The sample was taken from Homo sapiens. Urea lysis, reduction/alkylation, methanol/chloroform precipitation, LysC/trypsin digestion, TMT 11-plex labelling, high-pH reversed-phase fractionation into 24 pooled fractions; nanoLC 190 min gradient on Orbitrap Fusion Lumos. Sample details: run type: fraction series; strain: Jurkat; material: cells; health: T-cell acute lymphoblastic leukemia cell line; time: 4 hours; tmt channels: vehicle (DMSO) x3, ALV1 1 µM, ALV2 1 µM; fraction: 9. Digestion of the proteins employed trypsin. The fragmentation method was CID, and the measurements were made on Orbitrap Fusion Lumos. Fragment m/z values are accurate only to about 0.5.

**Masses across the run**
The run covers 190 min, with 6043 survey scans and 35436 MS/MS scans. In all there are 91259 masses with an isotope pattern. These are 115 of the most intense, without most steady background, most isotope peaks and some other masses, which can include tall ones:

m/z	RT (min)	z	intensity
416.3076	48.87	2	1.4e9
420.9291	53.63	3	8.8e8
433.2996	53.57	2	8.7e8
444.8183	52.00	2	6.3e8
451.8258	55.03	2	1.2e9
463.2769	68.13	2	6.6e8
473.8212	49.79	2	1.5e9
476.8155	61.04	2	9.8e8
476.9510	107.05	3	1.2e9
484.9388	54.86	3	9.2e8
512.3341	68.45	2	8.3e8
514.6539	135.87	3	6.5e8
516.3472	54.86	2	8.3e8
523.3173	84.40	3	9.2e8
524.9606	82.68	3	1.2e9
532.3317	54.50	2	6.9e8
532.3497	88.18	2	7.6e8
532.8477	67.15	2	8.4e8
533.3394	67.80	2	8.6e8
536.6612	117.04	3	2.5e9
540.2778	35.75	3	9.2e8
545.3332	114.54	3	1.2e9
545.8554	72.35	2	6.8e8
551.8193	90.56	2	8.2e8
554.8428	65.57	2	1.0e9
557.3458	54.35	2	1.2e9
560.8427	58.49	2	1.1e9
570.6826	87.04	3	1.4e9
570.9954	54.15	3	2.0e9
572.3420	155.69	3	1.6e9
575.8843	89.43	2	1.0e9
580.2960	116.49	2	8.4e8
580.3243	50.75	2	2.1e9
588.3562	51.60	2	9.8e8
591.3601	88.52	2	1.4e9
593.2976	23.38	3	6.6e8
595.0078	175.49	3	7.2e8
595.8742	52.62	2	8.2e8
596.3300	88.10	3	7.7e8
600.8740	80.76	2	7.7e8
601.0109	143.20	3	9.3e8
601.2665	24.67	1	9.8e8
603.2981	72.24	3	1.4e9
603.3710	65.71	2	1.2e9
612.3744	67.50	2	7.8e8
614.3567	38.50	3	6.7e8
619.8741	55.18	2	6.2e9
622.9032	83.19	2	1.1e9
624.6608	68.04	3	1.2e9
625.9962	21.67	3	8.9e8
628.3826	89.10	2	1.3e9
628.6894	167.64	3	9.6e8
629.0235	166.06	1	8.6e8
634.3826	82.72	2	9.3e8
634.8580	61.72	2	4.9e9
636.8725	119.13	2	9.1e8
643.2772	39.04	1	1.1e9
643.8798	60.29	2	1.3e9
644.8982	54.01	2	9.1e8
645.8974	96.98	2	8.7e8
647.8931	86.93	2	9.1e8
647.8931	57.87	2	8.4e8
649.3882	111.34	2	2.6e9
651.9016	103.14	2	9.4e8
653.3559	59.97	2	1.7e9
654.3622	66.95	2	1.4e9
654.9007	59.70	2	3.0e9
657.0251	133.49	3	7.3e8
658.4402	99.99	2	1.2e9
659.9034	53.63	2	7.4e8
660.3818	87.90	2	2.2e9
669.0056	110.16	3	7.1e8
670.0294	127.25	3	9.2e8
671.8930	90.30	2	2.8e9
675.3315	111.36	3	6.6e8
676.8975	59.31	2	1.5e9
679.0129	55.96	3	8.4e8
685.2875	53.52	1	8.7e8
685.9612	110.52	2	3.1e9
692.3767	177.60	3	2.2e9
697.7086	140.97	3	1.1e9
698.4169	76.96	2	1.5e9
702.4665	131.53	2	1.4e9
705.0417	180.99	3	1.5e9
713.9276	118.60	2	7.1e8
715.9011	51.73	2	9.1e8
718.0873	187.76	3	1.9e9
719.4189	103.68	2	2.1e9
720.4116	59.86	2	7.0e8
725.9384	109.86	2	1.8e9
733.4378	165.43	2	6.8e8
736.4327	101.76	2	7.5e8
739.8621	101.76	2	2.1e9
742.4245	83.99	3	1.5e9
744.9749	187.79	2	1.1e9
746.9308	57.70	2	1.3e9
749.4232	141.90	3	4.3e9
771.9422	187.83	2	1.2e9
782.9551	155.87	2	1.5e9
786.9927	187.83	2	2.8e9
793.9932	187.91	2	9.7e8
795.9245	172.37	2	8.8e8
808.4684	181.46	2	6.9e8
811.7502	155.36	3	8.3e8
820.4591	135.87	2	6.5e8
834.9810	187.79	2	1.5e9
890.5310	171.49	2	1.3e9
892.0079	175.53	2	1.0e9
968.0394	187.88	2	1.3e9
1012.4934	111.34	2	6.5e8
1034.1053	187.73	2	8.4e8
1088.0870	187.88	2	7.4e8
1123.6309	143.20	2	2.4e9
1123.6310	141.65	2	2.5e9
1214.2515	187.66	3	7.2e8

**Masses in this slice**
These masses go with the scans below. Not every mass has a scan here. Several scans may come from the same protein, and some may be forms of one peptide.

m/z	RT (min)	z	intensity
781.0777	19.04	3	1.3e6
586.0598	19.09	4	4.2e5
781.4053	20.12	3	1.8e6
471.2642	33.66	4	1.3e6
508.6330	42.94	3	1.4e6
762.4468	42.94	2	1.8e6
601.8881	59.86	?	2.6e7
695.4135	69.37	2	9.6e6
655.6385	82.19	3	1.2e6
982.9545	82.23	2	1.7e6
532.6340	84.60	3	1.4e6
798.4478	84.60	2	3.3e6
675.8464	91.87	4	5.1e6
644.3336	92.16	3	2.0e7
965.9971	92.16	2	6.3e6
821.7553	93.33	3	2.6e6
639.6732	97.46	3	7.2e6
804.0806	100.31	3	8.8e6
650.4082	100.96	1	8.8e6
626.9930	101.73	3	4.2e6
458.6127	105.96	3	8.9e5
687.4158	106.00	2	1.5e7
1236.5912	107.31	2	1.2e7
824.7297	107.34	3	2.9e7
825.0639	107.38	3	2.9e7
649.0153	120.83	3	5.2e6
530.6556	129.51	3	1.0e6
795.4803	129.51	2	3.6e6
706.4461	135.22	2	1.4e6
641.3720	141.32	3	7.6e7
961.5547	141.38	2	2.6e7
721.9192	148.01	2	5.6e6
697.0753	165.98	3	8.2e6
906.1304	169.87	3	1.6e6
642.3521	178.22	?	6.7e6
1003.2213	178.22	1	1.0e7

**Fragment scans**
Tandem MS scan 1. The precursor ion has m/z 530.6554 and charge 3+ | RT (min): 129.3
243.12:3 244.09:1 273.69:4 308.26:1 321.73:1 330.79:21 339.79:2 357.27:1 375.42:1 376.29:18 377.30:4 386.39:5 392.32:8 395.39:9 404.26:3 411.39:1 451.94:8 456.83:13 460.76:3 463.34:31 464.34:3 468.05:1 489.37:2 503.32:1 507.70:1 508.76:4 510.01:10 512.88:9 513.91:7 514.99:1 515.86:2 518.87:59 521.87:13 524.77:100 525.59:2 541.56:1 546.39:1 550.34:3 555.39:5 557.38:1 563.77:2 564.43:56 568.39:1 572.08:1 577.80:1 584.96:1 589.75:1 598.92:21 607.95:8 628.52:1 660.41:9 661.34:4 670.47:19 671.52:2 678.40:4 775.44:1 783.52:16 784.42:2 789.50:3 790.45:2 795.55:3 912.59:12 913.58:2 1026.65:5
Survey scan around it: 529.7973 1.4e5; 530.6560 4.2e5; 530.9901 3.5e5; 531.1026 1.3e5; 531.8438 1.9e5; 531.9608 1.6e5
Marked peaks:
m/z 376.29: y1
m/z 463.34: y2
m/z 678.40: y4
m/z 339.79: y4++
m/z 404.26: y5++
m/z 460.76: y6++
m/z 670.47: b4
m/z 783.52: b5
m/z 392.32: b5++
m/z 912.59: b6
m/z 456.83: b6++
m/z 1026.65: b7
m/z 607.95: b9++
m/z 660.41: y4-H2O
m/z 789.50: y5-H2O
m/z 395.39: y5-H2O++
m/z 451.94: y6-H2O++
m/z 555.39: b8-H2O++
m/z 598.92: b9-H2O++
m/z 564.43: y3 or b8++
m/z 524.77: precursor-H2O+++
m/z 377.30: y1 iso1
m/z 464.34: y2 iso1
m/z 661.34: y4-H2O iso1
m/z 671.52: b4 iso1
m/z 784.42: b5 iso1
m/z 913.58: b6 iso1
Call: (tmt)-VDLILENTSK(tmt) (almost certain)

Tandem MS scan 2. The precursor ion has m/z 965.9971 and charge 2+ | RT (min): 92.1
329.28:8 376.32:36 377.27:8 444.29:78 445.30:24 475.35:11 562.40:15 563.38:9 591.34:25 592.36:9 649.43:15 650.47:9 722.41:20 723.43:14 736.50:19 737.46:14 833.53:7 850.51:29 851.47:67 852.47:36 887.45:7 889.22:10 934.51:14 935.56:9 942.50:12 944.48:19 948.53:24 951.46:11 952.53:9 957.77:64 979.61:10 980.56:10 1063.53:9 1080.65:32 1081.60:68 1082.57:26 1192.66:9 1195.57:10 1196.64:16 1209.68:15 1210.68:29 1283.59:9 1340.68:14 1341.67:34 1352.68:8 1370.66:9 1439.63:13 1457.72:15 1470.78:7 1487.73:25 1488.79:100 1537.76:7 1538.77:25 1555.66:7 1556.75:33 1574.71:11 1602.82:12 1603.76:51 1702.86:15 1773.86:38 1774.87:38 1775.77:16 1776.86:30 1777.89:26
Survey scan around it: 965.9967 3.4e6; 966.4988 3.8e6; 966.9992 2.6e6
Marked peaks:
m/z 376.32: y1
m/z 475.35: y2
m/z 562.40: y3
m/z 649.43: y4
m/z 736.50: y5
m/z 850.51: y6
m/z 979.61: y7
m/z 1080.65: y8
m/z 1209.68: y9
m/z 1340.68: y10
m/z 1487.73: y11
m/z 1602.82: y12
m/z 329.28: b1
m/z 444.29: b2
m/z 591.34: b3
m/z 722.41: b4
m/z 851.47: b5
m/z 952.53: b6
m/z 1081.60: b7
m/z 1195.57: b8
m/z 1555.66: b12
m/z 1192.66: y9-NH3
m/z 1470.78: y11-NH3
m/z 934.51: b6-H2O
m/z 1063.53: b7-H2O
m/z 1352.68: b10-NH3
m/z 1439.63: b11-NH3
m/z 1537.76: b12-H2O
m/z 1538.77: b12-NH3
m/z 1341.67: a10
m/z 377.27: y1 iso1
m/z 445.30: b2 iso1
m/z 592.36: b3 iso1
m/z 852.47: b5 iso1
m/z 935.56: b6-H2O iso1
m/z 1082.57: b7 iso1
Call: (tmt)-VDFMETENSSSVK(tmt) (almost certain)

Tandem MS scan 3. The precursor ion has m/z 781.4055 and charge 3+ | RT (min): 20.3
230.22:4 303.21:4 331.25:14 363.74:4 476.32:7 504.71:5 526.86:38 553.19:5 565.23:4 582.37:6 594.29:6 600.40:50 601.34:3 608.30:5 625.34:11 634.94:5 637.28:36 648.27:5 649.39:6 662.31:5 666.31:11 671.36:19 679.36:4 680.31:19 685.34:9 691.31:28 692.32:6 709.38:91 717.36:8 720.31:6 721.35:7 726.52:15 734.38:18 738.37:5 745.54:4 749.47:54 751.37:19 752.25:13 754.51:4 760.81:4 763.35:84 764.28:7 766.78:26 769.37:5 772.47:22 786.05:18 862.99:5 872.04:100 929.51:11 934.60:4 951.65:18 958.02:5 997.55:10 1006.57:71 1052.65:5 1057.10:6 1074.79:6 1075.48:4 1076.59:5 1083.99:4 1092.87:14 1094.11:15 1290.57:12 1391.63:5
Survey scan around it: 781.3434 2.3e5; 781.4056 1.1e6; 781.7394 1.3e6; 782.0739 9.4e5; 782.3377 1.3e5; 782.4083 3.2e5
Marked peaks:
m/z 726.52: y4
m/z 363.74: y4++
m/z 951.65: y6
m/z 476.32: y6++
m/z 1052.65: y7
m/z 526.86: y7++
m/z 634.94: y9++
m/z 685.34: y10++
m/z 786.05: y13++
m/z 872.04: y15++
m/z 929.51: y16++
m/z 958.02: y17++
m/z 1006.57: y18++
m/z 671.36: y18+++
m/z 331.25: b1
m/z 600.40: b4
m/z 772.47: b6
m/z 1290.57: b12
m/z 1391.63: b13
m/z 934.60: y6-NH3
m/z 862.99: y15-H2O++
m/z 997.55: y18-H2O++
m/z 582.37: b4-H2O
m/z 637.28: b12-H2O++
m/z 303.21: a1
m/z 601.34: b4 iso1
Call: (tmt)-TPGN(deam)GDGGSTSETPQPPRK(tmt) (almost certain)

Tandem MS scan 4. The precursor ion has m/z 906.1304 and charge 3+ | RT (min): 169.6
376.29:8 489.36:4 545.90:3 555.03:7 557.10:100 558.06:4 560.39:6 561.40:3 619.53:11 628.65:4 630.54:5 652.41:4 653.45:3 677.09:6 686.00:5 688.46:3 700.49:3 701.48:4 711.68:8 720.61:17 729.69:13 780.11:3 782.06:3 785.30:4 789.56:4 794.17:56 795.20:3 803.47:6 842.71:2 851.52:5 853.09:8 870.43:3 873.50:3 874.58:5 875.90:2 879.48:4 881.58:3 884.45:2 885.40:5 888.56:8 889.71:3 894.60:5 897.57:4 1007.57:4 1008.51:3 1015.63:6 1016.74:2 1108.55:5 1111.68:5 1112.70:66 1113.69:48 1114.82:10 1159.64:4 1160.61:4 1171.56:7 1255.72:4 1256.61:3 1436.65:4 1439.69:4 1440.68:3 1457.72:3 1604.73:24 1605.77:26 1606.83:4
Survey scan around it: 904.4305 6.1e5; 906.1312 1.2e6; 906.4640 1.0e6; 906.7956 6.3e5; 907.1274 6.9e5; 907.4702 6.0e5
Marked peaks:
m/z 376.29: y1
m/z 489.36: y2
m/z 560.39: y3
m/z 688.46: y4
m/z 789.56: y5
m/z 1015.63: y7
m/z 1112.70: y8
m/z 557.10: y8++
m/z 879.48: b6
m/z 1007.57: b7
m/z 1108.55: b8
m/z 1255.72: b9
m/z 686.00: b10++
m/z 1457.72: b11
m/z 729.69: b11++
m/z 1604.73: b12
m/z 619.53: b9-H2O++
m/z 1439.69: b11-H2O
m/z 720.61: b11-H2O++
m/z 794.17: b12-H2O++
m/z 1008.51: b7 iso1
m/z 1016.74: y7 iso1
m/z 1113.69: y8 iso1
m/z 1256.61: b9 iso1
m/z 1605.77: b12 iso1
Call: (tmt)-LMC(cam)TGSQTFDSFPPETQALK(tmt) (almost certain)

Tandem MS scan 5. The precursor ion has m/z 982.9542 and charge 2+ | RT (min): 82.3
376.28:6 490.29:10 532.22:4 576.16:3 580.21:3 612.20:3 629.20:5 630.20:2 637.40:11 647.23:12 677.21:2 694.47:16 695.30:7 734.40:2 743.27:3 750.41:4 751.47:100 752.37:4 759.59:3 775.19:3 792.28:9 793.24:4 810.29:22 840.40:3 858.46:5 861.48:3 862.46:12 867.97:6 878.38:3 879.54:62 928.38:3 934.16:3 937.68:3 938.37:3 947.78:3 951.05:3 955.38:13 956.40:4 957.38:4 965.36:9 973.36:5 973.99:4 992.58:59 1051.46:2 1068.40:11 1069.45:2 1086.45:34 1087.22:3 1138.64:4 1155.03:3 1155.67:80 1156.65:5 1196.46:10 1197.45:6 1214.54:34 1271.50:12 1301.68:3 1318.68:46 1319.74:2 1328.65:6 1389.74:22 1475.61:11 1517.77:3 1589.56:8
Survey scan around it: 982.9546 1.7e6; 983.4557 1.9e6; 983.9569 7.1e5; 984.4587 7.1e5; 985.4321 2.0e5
Marked peaks:
m/z 376.28: y1
m/z 490.29: y2
m/z 637.40: y3
m/z 694.47: y4
m/z 751.47: y5
m/z 879.54: y6
m/z 992.58: y7
m/z 1155.67: y8
m/z 1318.68: y9
m/z 1389.74: y10
m/z 1517.77: y11
m/z 759.59: y11++
m/z 867.97: y13++
m/z 576.16: b5
m/z 647.23: b6
m/z 810.29: b7
m/z 973.36: b8
m/z 1086.45: b9
m/z 1214.54: b10
m/z 1271.50: b11
m/z 1328.65: b12
m/z 1475.61: b13
m/z 1589.56: b14
m/z 734.40: y5-NH3
m/z 861.48: y6-H2O
m/z 862.46: y6-NH3
m/z 1138.64: y8-NH3
m/z 1301.68: y9-NH3
m/z 629.20: b6-H2O
m/z 792.28: b7-H2O
m/z 955.38: b8-H2O
m/z 1068.40: b9-H2O
m/z 1196.46: b10-H2O
m/z 973.99: precursor-H2O++
m/z 695.30: y4 iso1
m/z 752.37: y5 iso1
m/z 1156.65: y8 iso1
m/z 1319.74: y9 iso1
Call: DDGC(cam)QAYYLQGGFNK(tmt) (almost certain)

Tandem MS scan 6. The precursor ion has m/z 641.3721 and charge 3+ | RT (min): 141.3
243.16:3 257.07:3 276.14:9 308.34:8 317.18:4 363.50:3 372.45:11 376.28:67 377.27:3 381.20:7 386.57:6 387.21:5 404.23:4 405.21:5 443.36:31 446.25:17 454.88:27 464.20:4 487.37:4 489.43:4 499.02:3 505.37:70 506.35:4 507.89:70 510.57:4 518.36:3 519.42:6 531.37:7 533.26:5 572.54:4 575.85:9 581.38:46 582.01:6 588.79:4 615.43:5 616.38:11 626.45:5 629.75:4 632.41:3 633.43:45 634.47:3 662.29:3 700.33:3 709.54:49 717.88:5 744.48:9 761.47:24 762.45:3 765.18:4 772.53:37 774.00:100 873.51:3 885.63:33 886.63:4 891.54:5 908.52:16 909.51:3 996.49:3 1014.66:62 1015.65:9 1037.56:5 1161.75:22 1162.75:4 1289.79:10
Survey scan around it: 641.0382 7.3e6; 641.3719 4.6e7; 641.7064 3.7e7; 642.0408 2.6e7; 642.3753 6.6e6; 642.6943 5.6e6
Marked peaks:
m/z 376.28: y1
m/z 505.37: y2
m/z 633.43: y3
m/z 761.47: y4
m/z 908.52: y5
m/z 454.88: y5++
m/z 1037.56: y6
m/z 519.42: y6++
m/z 575.85: y7++
m/z 531.37: b3
m/z 772.53: b5
m/z 885.63: b6
m/z 443.36: b6++
m/z 1014.66: b7
m/z 507.89: b7++
m/z 1161.75: b8
m/z 581.38: b8++
m/z 1289.79: b9
m/z 709.54: b10++
m/z 774.00: b11++
m/z 487.37: y2-H2O
m/z 615.43: y3-H2O
m/z 616.38: y3-NH3
m/z 372.45: y4-H2O++
m/z 891.54: y5-NH3
m/z 626.45: b4-H2O
m/z 744.48: y4-NH3 or a5
m/z 377.27: y1 iso1
m/z 506.35: y2 iso1
m/z 634.47: y3 iso1
m/z 762.45: y4 iso1
m/z 886.63: b6 iso1
m/z 909.51: y5 iso1
m/z 1015.65: b7 iso1
m/z 1162.75: b8 iso1
Call: (tmt)-LTSIQIEFQQEK(tmt) (almost certain)

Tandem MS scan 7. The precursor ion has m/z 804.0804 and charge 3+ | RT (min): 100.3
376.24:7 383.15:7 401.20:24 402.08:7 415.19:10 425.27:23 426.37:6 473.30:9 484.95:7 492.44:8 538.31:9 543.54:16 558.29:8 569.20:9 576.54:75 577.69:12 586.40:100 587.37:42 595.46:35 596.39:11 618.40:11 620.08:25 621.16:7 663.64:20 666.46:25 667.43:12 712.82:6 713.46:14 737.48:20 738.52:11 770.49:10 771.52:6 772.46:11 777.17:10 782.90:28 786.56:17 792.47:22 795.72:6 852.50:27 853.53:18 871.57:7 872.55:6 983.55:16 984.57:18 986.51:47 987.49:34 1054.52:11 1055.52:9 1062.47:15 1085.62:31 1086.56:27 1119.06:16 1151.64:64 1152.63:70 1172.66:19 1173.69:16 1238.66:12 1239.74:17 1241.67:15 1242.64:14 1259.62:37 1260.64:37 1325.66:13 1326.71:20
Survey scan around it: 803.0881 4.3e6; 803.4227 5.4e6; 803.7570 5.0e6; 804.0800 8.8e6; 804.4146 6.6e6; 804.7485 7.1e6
Marked peaks:
m/z 425.27: y3
m/z 538.31: y4
m/z 595.46: y5
m/z 666.46: y6
m/z 737.48: y7
m/z 852.50: y8
m/z 983.55: y9
m/z 492.44: y9++
m/z 1054.52: y10
m/z 1151.64: y11
m/z 576.54: y11++
m/z 1238.66: y12
m/z 620.08: y12++
m/z 1325.66: y13
m/z 663.64: y13++
m/z 712.82: y14++
m/z 473.30: b2
m/z 586.40: b3
m/z 871.57: b6
m/z 986.51: b7
m/z 1085.62: b8
m/z 1172.66: b9
m/z 1259.62: b10
m/z 1119.06: b20++
m/z 1241.67: b10-H2O
m/z 984.57: b18-H2O++
m/z 558.29: a3
m/z 770.49: b5 or y15++
m/z 426.37: y3 iso1
m/z 587.37: b3 iso1
m/z 596.39: y5 iso1
m/z 667.43: y6 iso1
m/z 738.52: y7 iso1
m/z 987.49: b7 iso1
m/z 1055.52: y10 iso1
m/z 1173.69: b9 iso1
m/z 1242.64: b10-H2O iso1
Call: (tmt)-ENIPSTDVSSPAMDAAGIHLR (almost certain)

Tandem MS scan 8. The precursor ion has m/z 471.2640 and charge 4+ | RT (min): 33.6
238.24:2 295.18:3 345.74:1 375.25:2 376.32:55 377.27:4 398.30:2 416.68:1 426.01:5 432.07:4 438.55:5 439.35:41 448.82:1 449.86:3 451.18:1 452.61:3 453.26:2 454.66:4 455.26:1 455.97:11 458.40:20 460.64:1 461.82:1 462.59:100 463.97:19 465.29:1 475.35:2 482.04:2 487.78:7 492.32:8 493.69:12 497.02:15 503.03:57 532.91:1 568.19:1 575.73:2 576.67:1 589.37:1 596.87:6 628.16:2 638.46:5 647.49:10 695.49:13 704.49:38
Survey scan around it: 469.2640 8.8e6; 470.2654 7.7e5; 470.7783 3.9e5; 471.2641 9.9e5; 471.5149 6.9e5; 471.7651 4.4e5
Marked peaks:
m/z 376.32: y1
m/z 475.35: y2
m/z 295.18: y3++
m/z 492.32: b2
m/z 596.87: b9++
m/z 647.49: b10++
m/z 704.49: b11++
m/z 638.46: b10-H2O++
m/z 695.49: b11-H2O++
m/z 493.69: y8-H2O++ or y8-NH3++
Call: (tmt)-FDLHHANAGTNVK(tmt) (almost certain)

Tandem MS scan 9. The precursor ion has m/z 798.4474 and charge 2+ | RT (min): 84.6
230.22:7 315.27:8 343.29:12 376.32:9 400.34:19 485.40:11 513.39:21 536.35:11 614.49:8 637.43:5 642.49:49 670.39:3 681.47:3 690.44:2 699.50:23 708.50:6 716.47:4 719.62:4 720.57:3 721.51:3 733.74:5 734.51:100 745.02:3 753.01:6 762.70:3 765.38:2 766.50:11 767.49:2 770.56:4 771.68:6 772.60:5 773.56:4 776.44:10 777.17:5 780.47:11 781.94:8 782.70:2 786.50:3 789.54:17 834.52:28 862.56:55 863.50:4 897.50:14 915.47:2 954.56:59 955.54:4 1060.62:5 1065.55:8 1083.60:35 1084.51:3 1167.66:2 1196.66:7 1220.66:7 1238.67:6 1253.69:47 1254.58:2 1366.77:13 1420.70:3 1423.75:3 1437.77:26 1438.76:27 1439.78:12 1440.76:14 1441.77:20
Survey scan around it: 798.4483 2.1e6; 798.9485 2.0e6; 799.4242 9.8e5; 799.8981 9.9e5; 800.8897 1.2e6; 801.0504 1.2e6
Marked peaks:
m/z 376.32: y1
m/z 536.35: y2
m/z 637.43: y3
m/z 734.51: y4
m/z 897.50: y5
m/z 954.56: y6
m/z 1083.60: y7
m/z 1196.66: y8
m/z 1253.69: y9
m/z 343.29: b1
m/z 400.34: b2
m/z 513.39: b3
m/z 642.49: b4
m/z 699.50: b5
m/z 862.56: b6
m/z 1060.62: b8
m/z 1220.66: b9
m/z 716.47: y4-H2O
m/z 1065.55: y7-H2O
m/z 681.47: b5-H2O
m/z 315.27: a1
m/z 485.40: a3
m/z 614.49: a4
m/z 834.52: a6
m/z 789.54: precursor-H2O++
m/z 863.50: b6 iso1
m/z 955.54: y6 iso1
m/z 1084.51: y7 iso1
m/z 1254.58: y9 iso1
Call: (tmt)-IGIEGYPTC(cam)K(tmt) (almost certain)

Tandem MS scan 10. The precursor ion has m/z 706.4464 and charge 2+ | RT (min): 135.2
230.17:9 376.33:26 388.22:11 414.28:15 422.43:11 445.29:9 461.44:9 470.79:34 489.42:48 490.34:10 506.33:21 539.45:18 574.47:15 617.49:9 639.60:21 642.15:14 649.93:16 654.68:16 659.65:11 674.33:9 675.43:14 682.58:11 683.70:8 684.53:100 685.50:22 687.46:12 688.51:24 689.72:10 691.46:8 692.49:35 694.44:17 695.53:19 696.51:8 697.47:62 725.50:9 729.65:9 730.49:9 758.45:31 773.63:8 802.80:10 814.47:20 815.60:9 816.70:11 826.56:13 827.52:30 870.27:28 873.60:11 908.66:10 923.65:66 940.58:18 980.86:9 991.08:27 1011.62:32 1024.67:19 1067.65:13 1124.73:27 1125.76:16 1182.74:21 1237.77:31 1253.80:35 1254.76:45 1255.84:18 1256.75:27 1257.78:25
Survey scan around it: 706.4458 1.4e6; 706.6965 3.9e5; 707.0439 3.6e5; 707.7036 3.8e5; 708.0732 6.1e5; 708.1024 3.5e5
Marked peaks:
m/z 826.56: y7
m/z 923.65: y8
m/z 1024.67: y9
m/z 1125.76: y10
m/z 388.22: b2
m/z 489.42: b3
m/z 827.52: b6
m/z 940.58: b7
m/z 1011.62: b8
m/z 1124.73: b9
m/z 1237.77: b10
m/z 697.47: precursor-H2O++
m/z 490.34: b3 iso1
Call: (tmt)-GTTPLQLAIIR (almost certain)

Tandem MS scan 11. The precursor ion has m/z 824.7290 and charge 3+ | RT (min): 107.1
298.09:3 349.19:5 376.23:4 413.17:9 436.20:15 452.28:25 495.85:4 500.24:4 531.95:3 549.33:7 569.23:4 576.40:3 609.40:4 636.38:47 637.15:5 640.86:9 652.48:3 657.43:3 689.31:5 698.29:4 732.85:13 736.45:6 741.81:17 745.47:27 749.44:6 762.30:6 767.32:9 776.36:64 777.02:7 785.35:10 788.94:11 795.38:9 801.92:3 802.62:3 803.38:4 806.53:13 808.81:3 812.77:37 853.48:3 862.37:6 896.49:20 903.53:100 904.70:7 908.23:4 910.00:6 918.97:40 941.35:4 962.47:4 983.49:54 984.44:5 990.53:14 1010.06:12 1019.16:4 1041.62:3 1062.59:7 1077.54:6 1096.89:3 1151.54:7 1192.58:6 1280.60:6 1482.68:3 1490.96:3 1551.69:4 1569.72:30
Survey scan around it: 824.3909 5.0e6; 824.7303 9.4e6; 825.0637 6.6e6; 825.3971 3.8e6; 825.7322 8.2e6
Marked peaks:
m/z 349.19: y3
m/z 436.20: y4
m/z 549.33: y5
m/z 636.38: y6
m/z 749.44: y7
m/z 806.53: y8
m/z 903.53: y9
m/z 990.53: y10
m/z 495.85: y10++
m/z 1077.54: y11
m/z 1192.58: y12
m/z 745.47: y15++
m/z 788.94: y16++
m/z 609.40: b3
m/z 795.38: b4
m/z 896.49: b5
m/z 983.49: b6
m/z 1151.54: b8
m/z 1280.60: b9
m/z 640.86: b9++
m/z 698.29: b10++
m/z 1482.68: b11
m/z 741.81: b11++
m/z 1569.72: b12
m/z 785.35: b12++
m/z 862.37: b14++
m/z 918.97: b15++
m/z 962.47: b16++
m/z 1019.16: b17++
m/z 652.48: y13-H2O++
m/z 736.45: y15-H2O++
m/z 689.31: b10-H2O++
m/z 732.85: b11-H2O++
m/z 1551.69: b12-H2O
m/z 776.36: b12-H2O++
m/z 853.48: b14-H2O++
m/z 910.00: b15-H2O++
m/z 1010.06: b17-H2O++
m/z 767.32: a4
m/z 452.28: a2 or y9++
m/z 904.70: y9 iso1
m/z 984.44: b6 iso1
Call: (tmt)-YSEWTSPAEDSSPGISLSSSR (almost certain)

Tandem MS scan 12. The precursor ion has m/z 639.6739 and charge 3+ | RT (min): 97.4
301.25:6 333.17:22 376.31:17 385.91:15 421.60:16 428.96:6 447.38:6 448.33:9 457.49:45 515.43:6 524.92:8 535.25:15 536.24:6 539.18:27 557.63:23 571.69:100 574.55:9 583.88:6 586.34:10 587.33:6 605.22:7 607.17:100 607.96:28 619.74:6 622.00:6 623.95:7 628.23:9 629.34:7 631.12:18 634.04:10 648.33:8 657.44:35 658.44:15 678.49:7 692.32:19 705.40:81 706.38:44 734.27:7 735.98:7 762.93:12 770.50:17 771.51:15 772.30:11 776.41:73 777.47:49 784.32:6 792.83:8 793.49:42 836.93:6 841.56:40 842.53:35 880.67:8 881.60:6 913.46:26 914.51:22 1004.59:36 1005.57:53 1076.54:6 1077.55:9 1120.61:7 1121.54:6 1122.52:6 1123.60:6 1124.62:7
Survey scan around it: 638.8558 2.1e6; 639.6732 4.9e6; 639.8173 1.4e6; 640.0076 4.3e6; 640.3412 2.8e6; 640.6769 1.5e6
Marked peaks:
m/z 333.17: y3
m/z 448.33: y4
m/z 535.25: y5
m/z 648.33: y6
m/z 705.40: y7
m/z 776.41: y8
m/z 913.46: y9
m/z 457.49: y9++
m/z 1076.54: y10
m/z 539.18: y10++
m/z 574.55: y11++
m/z 631.12: y12++
m/z 515.43: b3
m/z 586.34: b4
m/z 657.44: b5
m/z 770.50: b6
m/z 385.91: b6++
m/z 841.56: b7
m/z 1004.59: b8
m/z 571.69: b9++
m/z 607.17: b10++
m/z 692.32: b12++
m/z 634.04: precursor-H2O+++
m/z 536.24: y5 iso1
m/z 658.44: b5 iso1
m/z 706.38: y7 iso1
Call: (tmt)-DGLAALAYHAGLSDSAR (almost certain)

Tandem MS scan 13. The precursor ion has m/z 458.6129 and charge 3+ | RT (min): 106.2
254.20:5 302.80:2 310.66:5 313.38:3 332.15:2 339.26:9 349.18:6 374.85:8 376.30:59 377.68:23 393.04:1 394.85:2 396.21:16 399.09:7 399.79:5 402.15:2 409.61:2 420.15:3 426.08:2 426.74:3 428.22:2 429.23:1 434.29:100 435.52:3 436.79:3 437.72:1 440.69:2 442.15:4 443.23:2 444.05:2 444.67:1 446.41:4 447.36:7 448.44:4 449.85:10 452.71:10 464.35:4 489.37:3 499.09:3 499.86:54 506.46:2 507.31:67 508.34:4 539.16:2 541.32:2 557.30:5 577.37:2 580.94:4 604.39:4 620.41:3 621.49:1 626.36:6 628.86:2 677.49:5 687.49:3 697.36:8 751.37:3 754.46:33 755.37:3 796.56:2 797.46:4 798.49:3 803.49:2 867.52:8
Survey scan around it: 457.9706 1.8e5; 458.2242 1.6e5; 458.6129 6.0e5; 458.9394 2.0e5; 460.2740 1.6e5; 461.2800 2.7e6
Marked peaks:
m/z 376.30: y1
m/z 507.31: y2
m/z 620.41: y3
m/z 677.49: y4
m/z 339.26: y4++
m/z 374.85: y5++
m/z 626.36: b4
m/z 697.36: b5
m/z 349.18: b5++
m/z 754.46: b6
m/z 377.68: b6++
m/z 867.52: b7
m/z 434.29: b7++
m/z 499.86: b8++
m/z 452.71: precursor-H2O+++
m/z 621.49: y3 iso1
m/z 755.37: b6 iso1
Call: (tmt)-EPGIAGLMK(tmt) (almost certain)

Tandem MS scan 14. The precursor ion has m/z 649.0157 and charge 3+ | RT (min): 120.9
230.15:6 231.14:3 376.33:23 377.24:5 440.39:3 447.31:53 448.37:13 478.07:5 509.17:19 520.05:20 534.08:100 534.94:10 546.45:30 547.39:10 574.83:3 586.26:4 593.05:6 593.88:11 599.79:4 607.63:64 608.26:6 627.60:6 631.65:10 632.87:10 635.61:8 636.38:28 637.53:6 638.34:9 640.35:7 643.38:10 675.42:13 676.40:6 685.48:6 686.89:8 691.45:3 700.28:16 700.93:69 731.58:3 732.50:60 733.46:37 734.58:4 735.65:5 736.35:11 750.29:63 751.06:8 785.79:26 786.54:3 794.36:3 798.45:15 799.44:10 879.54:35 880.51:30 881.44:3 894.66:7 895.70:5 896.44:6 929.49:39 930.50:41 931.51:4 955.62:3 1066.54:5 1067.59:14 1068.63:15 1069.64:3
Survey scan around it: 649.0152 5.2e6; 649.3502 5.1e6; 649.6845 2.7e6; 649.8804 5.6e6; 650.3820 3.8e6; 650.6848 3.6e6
Marked peaks:
m/z 376.33: y1
m/z 447.31: y2
m/z 546.45: y3
m/z 675.42: y4
m/z 732.50: y5
m/z 879.54: y6
m/z 440.39: y6++
m/z 509.17: y7++
m/z 798.45: b4
m/z 929.49: b5
m/z 1066.54: b6
m/z 534.08: b6++
m/z 607.63: b7++
m/z 700.28: b9++
m/z 750.29: b10++
m/z 691.45: b9-H2O++
m/z 643.38: precursor-H2O+++
m/z 377.24: y1 iso1
m/z 448.37: y2 iso1
m/z 547.39: y3 iso1
m/z 676.40: y4 iso1
m/z 733.46: y5 iso1
m/z 799.44: b4 iso1
Call: (tmt)-EYIYMHFGEVAK(tmt) (almost certain)

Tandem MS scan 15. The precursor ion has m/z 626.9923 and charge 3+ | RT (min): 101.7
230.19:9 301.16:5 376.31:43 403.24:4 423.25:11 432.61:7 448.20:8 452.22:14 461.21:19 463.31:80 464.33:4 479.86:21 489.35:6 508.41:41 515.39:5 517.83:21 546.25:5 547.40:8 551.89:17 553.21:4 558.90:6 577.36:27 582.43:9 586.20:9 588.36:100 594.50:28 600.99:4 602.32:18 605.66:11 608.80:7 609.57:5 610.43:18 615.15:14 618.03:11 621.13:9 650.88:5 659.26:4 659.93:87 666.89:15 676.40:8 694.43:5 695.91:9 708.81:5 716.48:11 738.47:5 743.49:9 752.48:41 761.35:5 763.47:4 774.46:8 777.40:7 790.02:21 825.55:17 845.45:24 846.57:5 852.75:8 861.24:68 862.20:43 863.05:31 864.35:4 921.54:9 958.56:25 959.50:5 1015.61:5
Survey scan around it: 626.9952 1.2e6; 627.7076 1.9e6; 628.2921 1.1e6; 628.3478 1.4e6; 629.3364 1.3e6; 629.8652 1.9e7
Marked peaks:
m/z 376.31: y1
m/z 463.31: y2
m/z 610.43: y3
m/z 777.40: y4
m/z 864.35: y5
m/z 921.54: y6
m/z 461.21: y6++
m/z 517.83: y7++
m/z 553.21: y8++
m/z 666.89: y10++
m/z 547.40: b3
m/z 774.46: b5
m/z 845.45: b6
m/z 423.25: b6++
m/z 958.56: b7
m/z 479.86: b7++
m/z 1015.61: b8
m/z 508.41: b8++
m/z 551.89: b9++
m/z 708.81: b11++
m/z 752.48: b12++
m/z 452.22: y6-H2O++
m/z 618.03: y10-H3PO4++
m/z 659.93: b11-H3PO4++
m/z 743.49: b12-H2O++
m/z 594.50: precursor-H3PO4+++
m/z 621.13: precursor-H2O+++
m/z 464.33: y2 iso1
m/z 846.57: b6 iso1
m/z 959.50: b7 iso1
Call: (tmt)-ETSNIALGSS(ph)FSK(tmt) (almost certain)

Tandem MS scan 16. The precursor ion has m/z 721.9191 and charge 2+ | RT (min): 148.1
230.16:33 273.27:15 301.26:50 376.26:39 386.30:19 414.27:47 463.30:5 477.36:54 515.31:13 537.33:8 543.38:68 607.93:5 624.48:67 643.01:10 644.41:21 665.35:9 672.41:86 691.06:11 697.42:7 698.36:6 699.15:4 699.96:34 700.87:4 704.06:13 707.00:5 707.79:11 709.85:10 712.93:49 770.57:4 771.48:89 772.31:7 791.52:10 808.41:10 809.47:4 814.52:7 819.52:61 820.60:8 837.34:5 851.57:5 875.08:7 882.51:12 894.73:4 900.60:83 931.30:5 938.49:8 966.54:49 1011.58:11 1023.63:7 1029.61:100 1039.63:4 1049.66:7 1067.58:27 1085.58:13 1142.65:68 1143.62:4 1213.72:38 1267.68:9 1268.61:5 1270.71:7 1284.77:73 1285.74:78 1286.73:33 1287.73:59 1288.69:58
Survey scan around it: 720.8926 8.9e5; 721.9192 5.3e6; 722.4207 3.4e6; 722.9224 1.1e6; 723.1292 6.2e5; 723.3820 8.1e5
Marked peaks:
m/z 376.26: y1
m/z 477.36: y2
m/z 624.48: y3
m/z 771.48: y4
m/z 900.60: y5
m/z 1029.61: y6
m/z 1142.65: y7
m/z 301.26: b1
m/z 414.27: b2
m/z 543.38: b3
m/z 672.41: b4
m/z 819.52: b5
m/z 966.54: b6
m/z 1067.58: b7
m/z 882.51: y5-H2O
m/z 1011.58: y6-H2O
m/z 1049.66: b7-H2O
m/z 273.27: a1
m/z 386.30: a2
m/z 644.41: a4
m/z 791.52: a5
m/z 1039.63: a7
m/z 515.31: a3 or y6++
m/z 712.93: precursor-H2O++
m/z 772.31: y4 iso1
m/z 820.60: b5 iso1
m/z 1143.62: y7 iso1
Call: (tmt)-AIEEFFTK(tmt) (almost certain)

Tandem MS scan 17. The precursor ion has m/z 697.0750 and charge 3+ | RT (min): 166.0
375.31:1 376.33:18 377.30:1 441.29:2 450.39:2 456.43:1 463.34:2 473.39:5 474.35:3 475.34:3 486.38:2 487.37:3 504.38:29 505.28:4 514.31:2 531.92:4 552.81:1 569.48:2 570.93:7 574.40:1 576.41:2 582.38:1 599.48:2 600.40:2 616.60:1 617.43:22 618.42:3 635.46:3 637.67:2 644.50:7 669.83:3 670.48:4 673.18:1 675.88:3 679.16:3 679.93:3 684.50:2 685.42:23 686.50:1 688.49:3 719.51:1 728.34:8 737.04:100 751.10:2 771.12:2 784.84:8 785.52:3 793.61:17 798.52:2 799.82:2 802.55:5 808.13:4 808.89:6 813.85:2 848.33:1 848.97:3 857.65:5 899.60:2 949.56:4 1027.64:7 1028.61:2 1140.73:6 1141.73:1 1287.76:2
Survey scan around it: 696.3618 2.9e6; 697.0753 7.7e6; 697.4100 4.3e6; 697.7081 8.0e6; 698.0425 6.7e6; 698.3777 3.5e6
Marked peaks:
m/z 376.33: y1
m/z 504.38: y2
m/z 617.43: y3
m/z 688.49: y4
m/z 802.55: y5
m/z 949.56: y6
m/z 475.34: y6++
m/z 531.92: y7++
m/z 798.52: b5
m/z 899.60: b6
m/z 1027.64: b7
m/z 1140.73: b8
m/z 570.93: b8++
m/z 1287.76: b9
m/z 644.50: b9++
m/z 737.04: b11++
m/z 793.61: b12++
m/z 857.65: b13++
m/z 486.38: y2-H2O
m/z 487.37: y2-NH3
m/z 670.48: y4-H2O
m/z 785.52: y5-NH3
m/z 635.46: b9-H2O++
m/z 728.34: b11-H2O++ or b11-NH3++
m/z 377.30: y1 iso1
m/z 505.28: y2 iso1
m/z 618.42: y3 iso1
m/z 1028.61: b7 iso1
m/z 1141.73: b8 iso1
Call: (tmt)-LLLDNTQIM(ox)NALQK(tmt) (almost certain)

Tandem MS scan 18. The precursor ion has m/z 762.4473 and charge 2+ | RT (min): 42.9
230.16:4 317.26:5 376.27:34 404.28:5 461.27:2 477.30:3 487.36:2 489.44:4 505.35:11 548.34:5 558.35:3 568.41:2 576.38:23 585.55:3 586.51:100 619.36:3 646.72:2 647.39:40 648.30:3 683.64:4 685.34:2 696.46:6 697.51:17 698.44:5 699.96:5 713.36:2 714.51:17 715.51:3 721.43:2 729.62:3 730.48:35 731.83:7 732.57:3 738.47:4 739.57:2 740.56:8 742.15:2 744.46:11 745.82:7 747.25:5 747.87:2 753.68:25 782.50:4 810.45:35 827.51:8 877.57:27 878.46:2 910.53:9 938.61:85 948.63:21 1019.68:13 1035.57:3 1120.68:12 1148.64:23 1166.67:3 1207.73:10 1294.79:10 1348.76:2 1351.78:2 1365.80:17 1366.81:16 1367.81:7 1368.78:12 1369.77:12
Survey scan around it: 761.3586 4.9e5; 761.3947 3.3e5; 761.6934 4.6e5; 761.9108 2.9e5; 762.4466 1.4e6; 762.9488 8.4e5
Marked peaks:
m/z 489.44: y2
m/z 586.51: y3
m/z 714.51: y4
m/z 877.57: y5
m/z 948.63: y6
m/z 1019.68: y7
m/z 1120.68: y8
m/z 1207.73: y9
m/z 317.26: b1
m/z 404.28: b2
m/z 505.35: b3
m/z 576.38: b4
m/z 647.39: b5
m/z 810.45: b6
m/z 938.61: b7
m/z 1035.57: b8
m/z 1148.64: b9
m/z 568.41: y3-H2O
m/z 696.46: y4-H2O
m/z 697.51: y4-NH3
m/z 487.36: b3-H2O
m/z 558.35: b4-H2O
m/z 477.30: a3
m/z 548.34: a4
m/z 619.36: a5
m/z 782.50: a6
m/z 910.53: a7
m/z 376.27: y1 or a2
m/z 753.68: precursor-H2O++
m/z 648.30: b5 iso1
m/z 698.44: y4-NH3 iso1
m/z 715.51: y4 iso1
m/z 878.46: y5 iso1
Call: (tmt)-SSTAAYQPIK(tmt) (almost certain)

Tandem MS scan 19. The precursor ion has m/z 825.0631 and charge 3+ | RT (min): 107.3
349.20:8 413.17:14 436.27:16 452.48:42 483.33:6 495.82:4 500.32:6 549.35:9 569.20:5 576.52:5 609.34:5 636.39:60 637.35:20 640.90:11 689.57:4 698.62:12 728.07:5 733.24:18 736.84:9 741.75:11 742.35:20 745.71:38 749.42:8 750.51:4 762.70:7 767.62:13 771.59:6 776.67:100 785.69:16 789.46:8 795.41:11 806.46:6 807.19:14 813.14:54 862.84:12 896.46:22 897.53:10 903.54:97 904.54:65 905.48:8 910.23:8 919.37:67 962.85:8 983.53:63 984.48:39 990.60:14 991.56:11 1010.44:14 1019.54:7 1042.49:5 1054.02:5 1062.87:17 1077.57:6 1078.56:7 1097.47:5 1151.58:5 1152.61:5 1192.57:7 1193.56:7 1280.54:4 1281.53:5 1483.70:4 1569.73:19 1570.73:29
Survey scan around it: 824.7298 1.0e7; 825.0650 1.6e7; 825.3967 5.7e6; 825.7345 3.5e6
Marked peaks:
m/z 349.20: y3
m/z 436.27: y4
m/z 549.35: y5
m/z 636.39: y6
m/z 749.42: y7
m/z 806.46: y8
m/z 903.54: y9
m/z 452.48: y9++
m/z 990.60: y10
m/z 495.82: y10++
m/z 1077.57: y11
m/z 1192.57: y12
m/z 745.71: y15++
m/z 609.34: b3
m/z 795.41: b4
m/z 896.46: b5
m/z 983.53: b6
m/z 1151.58: b8
m/z 1280.54: b9
m/z 640.90: b9++
m/z 698.62: b10++
m/z 741.75: b11++
m/z 1569.73: b12
m/z 785.69: b12++
m/z 862.84: b14++
m/z 919.37: b15++
m/z 962.85: b16++
m/z 1062.87: b18++
m/z 689.57: b10-H2O++
m/z 776.67: b12-H2O++
m/z 910.23: b15-H2O++
m/z 637.35: y6 iso1
m/z 750.51: y7 iso1
m/z 897.53: b5 iso1
m/z 904.54: y9 iso1
m/z 984.48: b6 iso1
m/z 991.56: y10 iso1
m/z 1193.56: y12 iso1
Call: (tmt)-YSEWTSPAEDSSPGISLSSSR at M+1 (almost certain)

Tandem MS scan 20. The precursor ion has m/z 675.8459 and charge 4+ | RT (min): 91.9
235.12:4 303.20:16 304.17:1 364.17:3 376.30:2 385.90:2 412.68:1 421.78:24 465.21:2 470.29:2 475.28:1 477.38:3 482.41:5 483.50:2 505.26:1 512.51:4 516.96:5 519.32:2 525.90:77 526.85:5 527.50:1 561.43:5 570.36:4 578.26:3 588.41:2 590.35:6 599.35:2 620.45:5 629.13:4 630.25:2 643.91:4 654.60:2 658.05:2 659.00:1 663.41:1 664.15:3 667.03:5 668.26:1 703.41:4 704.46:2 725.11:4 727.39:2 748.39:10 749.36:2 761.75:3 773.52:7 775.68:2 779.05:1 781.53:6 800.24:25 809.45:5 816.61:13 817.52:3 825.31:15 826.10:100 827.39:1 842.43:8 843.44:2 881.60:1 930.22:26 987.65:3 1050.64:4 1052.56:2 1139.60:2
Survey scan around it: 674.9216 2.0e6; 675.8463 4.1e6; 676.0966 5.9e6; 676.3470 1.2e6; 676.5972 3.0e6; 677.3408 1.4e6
Marked peaks:
m/z 303.20: y2
m/z 588.41: y5
m/z 703.41: y6
m/z 477.38: y8++
m/z 1050.64: y9
m/z 525.90: y9++
m/z 781.53: y14++
m/z 930.22: y17++
m/z 987.65: y18++
m/z 519.32: b3
m/z 590.35: b4
m/z 727.39: b5
m/z 364.17: b5++
m/z 842.43: b6
m/z 421.78: b6++
m/z 470.29: b7++
m/z 1052.56: b8
m/z 1139.60: b9
m/z 725.11: b12++
m/z 826.10: b14++
m/z 800.24: b21+++
m/z 704.46: y6 iso1
m/z 843.44: b6 iso1
Call: (tmt)-SAMAHDPISPVLSDPHLDAVDQR (almost certain)

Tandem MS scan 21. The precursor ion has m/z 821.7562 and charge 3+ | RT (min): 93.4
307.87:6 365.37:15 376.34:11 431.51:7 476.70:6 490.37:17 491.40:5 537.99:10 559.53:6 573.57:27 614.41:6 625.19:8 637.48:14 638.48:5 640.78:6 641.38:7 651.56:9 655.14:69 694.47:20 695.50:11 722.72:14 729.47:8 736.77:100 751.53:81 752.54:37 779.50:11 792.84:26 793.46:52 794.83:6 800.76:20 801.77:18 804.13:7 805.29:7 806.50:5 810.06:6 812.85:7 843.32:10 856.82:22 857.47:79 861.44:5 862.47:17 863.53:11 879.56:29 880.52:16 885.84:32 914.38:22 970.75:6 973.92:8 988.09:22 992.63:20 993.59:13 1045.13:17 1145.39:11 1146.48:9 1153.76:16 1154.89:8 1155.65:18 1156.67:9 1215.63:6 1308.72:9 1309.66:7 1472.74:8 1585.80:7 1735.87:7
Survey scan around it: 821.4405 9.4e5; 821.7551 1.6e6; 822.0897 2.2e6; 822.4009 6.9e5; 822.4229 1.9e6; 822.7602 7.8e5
Against scan 5, this peptide measures about 498.35 Da heavier. Recurring here: that scan's y1, y2, y3, y4, y5, y6, y7 and y8. Moved by the same mass: that scan's b7 to 1308.72 (b9 here).
Marked peaks:
m/z 376.34: y1
m/z 490.37: y2
m/z 637.48: y3
m/z 694.47: y4
m/z 751.53: y5
m/z 879.56: y6
m/z 992.63: y7
m/z 1155.65: y8
m/z 614.41: b3
m/z 307.87: b3++
m/z 729.47: b4
m/z 365.37: b4++
m/z 537.99: b7++
m/z 573.57: b8++
m/z 1308.72: b9
m/z 655.14: b9++
m/z 736.77: b10++
m/z 792.84: b11++
m/z 856.82: b12++
m/z 885.84: b13++
m/z 914.38: b14++
m/z 861.44: y6-H2O
m/z 862.47: y6-NH3
m/z 973.92: y15-H2O++
m/z 491.40: y2 iso1
m/z 638.48: y3 iso1
m/z 752.54: y5 iso1
m/z 863.53: y6-NH3 iso1
m/z 880.52: y6 iso1
m/z 993.59: y7 iso1
m/z 1156.67: y8 iso1
m/z 1309.66: b9 iso1
Call: (tmt)-LRDDGC(cam)QAYYLQGGFNK(tmt) (almost certain)

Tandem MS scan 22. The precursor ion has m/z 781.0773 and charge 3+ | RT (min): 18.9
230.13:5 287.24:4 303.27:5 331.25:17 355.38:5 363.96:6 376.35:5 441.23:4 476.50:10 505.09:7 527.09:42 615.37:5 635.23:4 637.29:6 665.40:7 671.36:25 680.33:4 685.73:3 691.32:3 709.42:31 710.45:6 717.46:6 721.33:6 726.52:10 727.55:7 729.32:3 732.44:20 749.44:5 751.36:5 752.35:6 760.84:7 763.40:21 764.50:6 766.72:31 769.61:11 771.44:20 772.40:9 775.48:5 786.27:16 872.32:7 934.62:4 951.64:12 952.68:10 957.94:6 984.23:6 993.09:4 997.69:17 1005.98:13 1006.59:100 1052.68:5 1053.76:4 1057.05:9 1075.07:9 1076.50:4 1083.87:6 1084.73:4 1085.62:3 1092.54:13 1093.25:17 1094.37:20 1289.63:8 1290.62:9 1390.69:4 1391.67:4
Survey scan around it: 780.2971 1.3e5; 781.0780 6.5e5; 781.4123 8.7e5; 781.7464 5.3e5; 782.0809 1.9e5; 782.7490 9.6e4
Relative to scan 3, the neutral mass is about 0.98 Da lighter. The peaks in common include scan 3's y4, y4++, y6, y6++, y7, y7++, y13++ and y18+++.
Marked peaks:
m/z 376.35: y1
m/z 726.52: y4
m/z 363.96: y4++
m/z 951.64: y6
m/z 476.50: y6++
m/z 1052.68: y7
m/z 527.09: y7++
m/z 786.27: y13++
m/z 1005.98: y18++
m/z 671.36: y18+++
m/z 331.25: b1
m/z 771.44: b6
m/z 1289.63: b12
m/z 1390.69: b13
m/z 709.42: y4-NH3
m/z 934.62: y6-NH3
m/z 303.27: a1
m/z 710.45: y4-NH3 iso1
m/z 772.40: b6 iso1
m/z 1391.67: b13 iso1
Call: (tmt)-TPGNGDGGSTSETPQPPRK(tmt) (almost certain)

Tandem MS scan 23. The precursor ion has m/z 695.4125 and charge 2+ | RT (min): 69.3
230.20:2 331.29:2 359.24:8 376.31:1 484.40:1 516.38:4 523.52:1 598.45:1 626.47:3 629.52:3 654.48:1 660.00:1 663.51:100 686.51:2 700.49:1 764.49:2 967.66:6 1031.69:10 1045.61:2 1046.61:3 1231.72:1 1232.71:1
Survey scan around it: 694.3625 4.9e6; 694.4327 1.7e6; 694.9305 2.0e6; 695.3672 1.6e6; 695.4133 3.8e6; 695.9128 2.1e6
Marked peaks:
m/z 376.31: y1
m/z 1031.69: y8
m/z 516.38: y8++
m/z 359.24: b1
m/z 626.47: b4
m/z 331.29: a1
Call: (tmt)-EPGIAGLM(ox)K(tmt) (almost certain)

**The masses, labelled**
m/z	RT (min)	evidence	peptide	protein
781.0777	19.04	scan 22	(tmt)-TPGNGDGGSTSETPQPPRK(tmt)	MORF4L1 (or a close relative)
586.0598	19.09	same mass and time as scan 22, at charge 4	(tmt)-TPGNGDGGSTSETPQPPRK(tmt)	MORF4L1 (or a close relative)
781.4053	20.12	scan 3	(tmt)-TPGN(deam)GDGGSTSETPQPPRK(tmt)	MORF4L1 (or a close relative)
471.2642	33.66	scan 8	(tmt)-FDLHHANAGTNVK(tmt)	ZC3H6
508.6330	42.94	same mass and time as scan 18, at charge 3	(tmt)-SSTAAYQPIK(tmt)	BLM
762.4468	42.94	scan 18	(tmt)-SSTAAYQPIK(tmt)	BLM
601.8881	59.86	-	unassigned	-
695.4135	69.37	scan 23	(tmt)-EPGIAGLM(ox)K(tmt)	THYN1
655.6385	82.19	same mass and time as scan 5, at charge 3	DDGC(cam)QAYYLQGGFNK(tmt)	DUSP7
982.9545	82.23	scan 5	DDGC(cam)QAYYLQGGFNK(tmt)	DUSP7
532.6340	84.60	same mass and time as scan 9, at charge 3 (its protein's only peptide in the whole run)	(tmt)-IGIEGYPTC(cam)K(tmt)	KCTD20 (rests on one peptide)
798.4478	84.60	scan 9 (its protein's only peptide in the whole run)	(tmt)-IGIEGYPTC(cam)K(tmt)	KCTD20 (rests on one peptide)
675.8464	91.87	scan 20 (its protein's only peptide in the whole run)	(tmt)-SAMAHDPISPVLSDPHLDAVDQR	FAM20B (rests on one peptide)
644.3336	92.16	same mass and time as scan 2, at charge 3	(tmt)-VDFMETENSSSVK(tmt)	BLM
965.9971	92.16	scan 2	(tmt)-VDFMETENSSSVK(tmt)	BLM
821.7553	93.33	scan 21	(tmt)-LRDDGC(cam)QAYYLQGGFNK(tmt)	DUSP7
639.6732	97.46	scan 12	(tmt)-DGLAALAYHAGLSDSAR	BLM
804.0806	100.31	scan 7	(tmt)-ENIPSTDVSSPAMDAAGIHLR	BORA
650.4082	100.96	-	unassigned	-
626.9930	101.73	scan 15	(tmt)-ETSNIALGSS(ph)FSK(tmt)	ZC3H6
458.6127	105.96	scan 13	(tmt)-EPGIAGLMK(tmt)	THYN1
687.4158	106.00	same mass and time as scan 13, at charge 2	(tmt)-EPGIAGLMK(tmt)	THYN1
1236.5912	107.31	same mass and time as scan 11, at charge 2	(tmt)-YSEWTSPAEDSSPGISLSSSR	BLM
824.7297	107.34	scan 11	(tmt)-YSEWTSPAEDSSPGISLSSSR	BLM
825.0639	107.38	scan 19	(tmt)-YSEWTSPAEDSSPGISLSSSR at M+1	BLM
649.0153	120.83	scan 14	(tmt)-EYIYMHFGEVAK(tmt)	KEAP1
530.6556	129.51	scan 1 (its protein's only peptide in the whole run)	(tmt)-VDLILENTSK(tmt)	NOP53 (rests on one peptide)
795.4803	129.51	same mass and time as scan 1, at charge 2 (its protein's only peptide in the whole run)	(tmt)-VDLILENTSK(tmt)	NOP53 (rests on one peptide)
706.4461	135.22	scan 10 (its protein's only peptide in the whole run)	(tmt)-GTTPLQLAIIR	ASB7 (rests on one peptide)
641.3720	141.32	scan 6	(tmt)-LTSIQIEFQQEK(tmt)	JAKMIP1
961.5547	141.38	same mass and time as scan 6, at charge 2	(tmt)-LTSIQIEFQQEK(tmt)	JAKMIP1
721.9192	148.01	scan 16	(tmt)-AIEEFFTK(tmt)	BORA
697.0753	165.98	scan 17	(tmt)-LLLDNTQIM(ox)NALQK(tmt)	ORC4
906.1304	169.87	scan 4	(tmt)-LMC(cam)TGSQTFDSFPPETQALK(tmt)	EFL1
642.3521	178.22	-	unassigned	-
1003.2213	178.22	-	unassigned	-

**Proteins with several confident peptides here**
- Scans 2, 11, 12, 18 and 19: 4 peptides of RecQ-like DNA helicase BLM (BLM, P54132). These scans cover residues 579-588, 911-927, 1187-1199 and 1285-1305 of its 1417 residues.
- Scans 5 and 21: 2 peptides of Dual specificity protein phosphatase 7 (DUSP7, Q16829). These scans cover residues 161-177 of its 419 residues.
- Scans 7 and 16: 2 peptides of Protein aurora borealis (BORA, Q6PGQ7). These scans cover residues 99-106 and 366-386 of its 559 residues.
- Scans 8 and 15: 2 peptides of Zinc finger CCCH domain-containing protein 6 (ZC3H6, P61129). These scans cover residues 179-191 and 805-817 of its 1189 residues.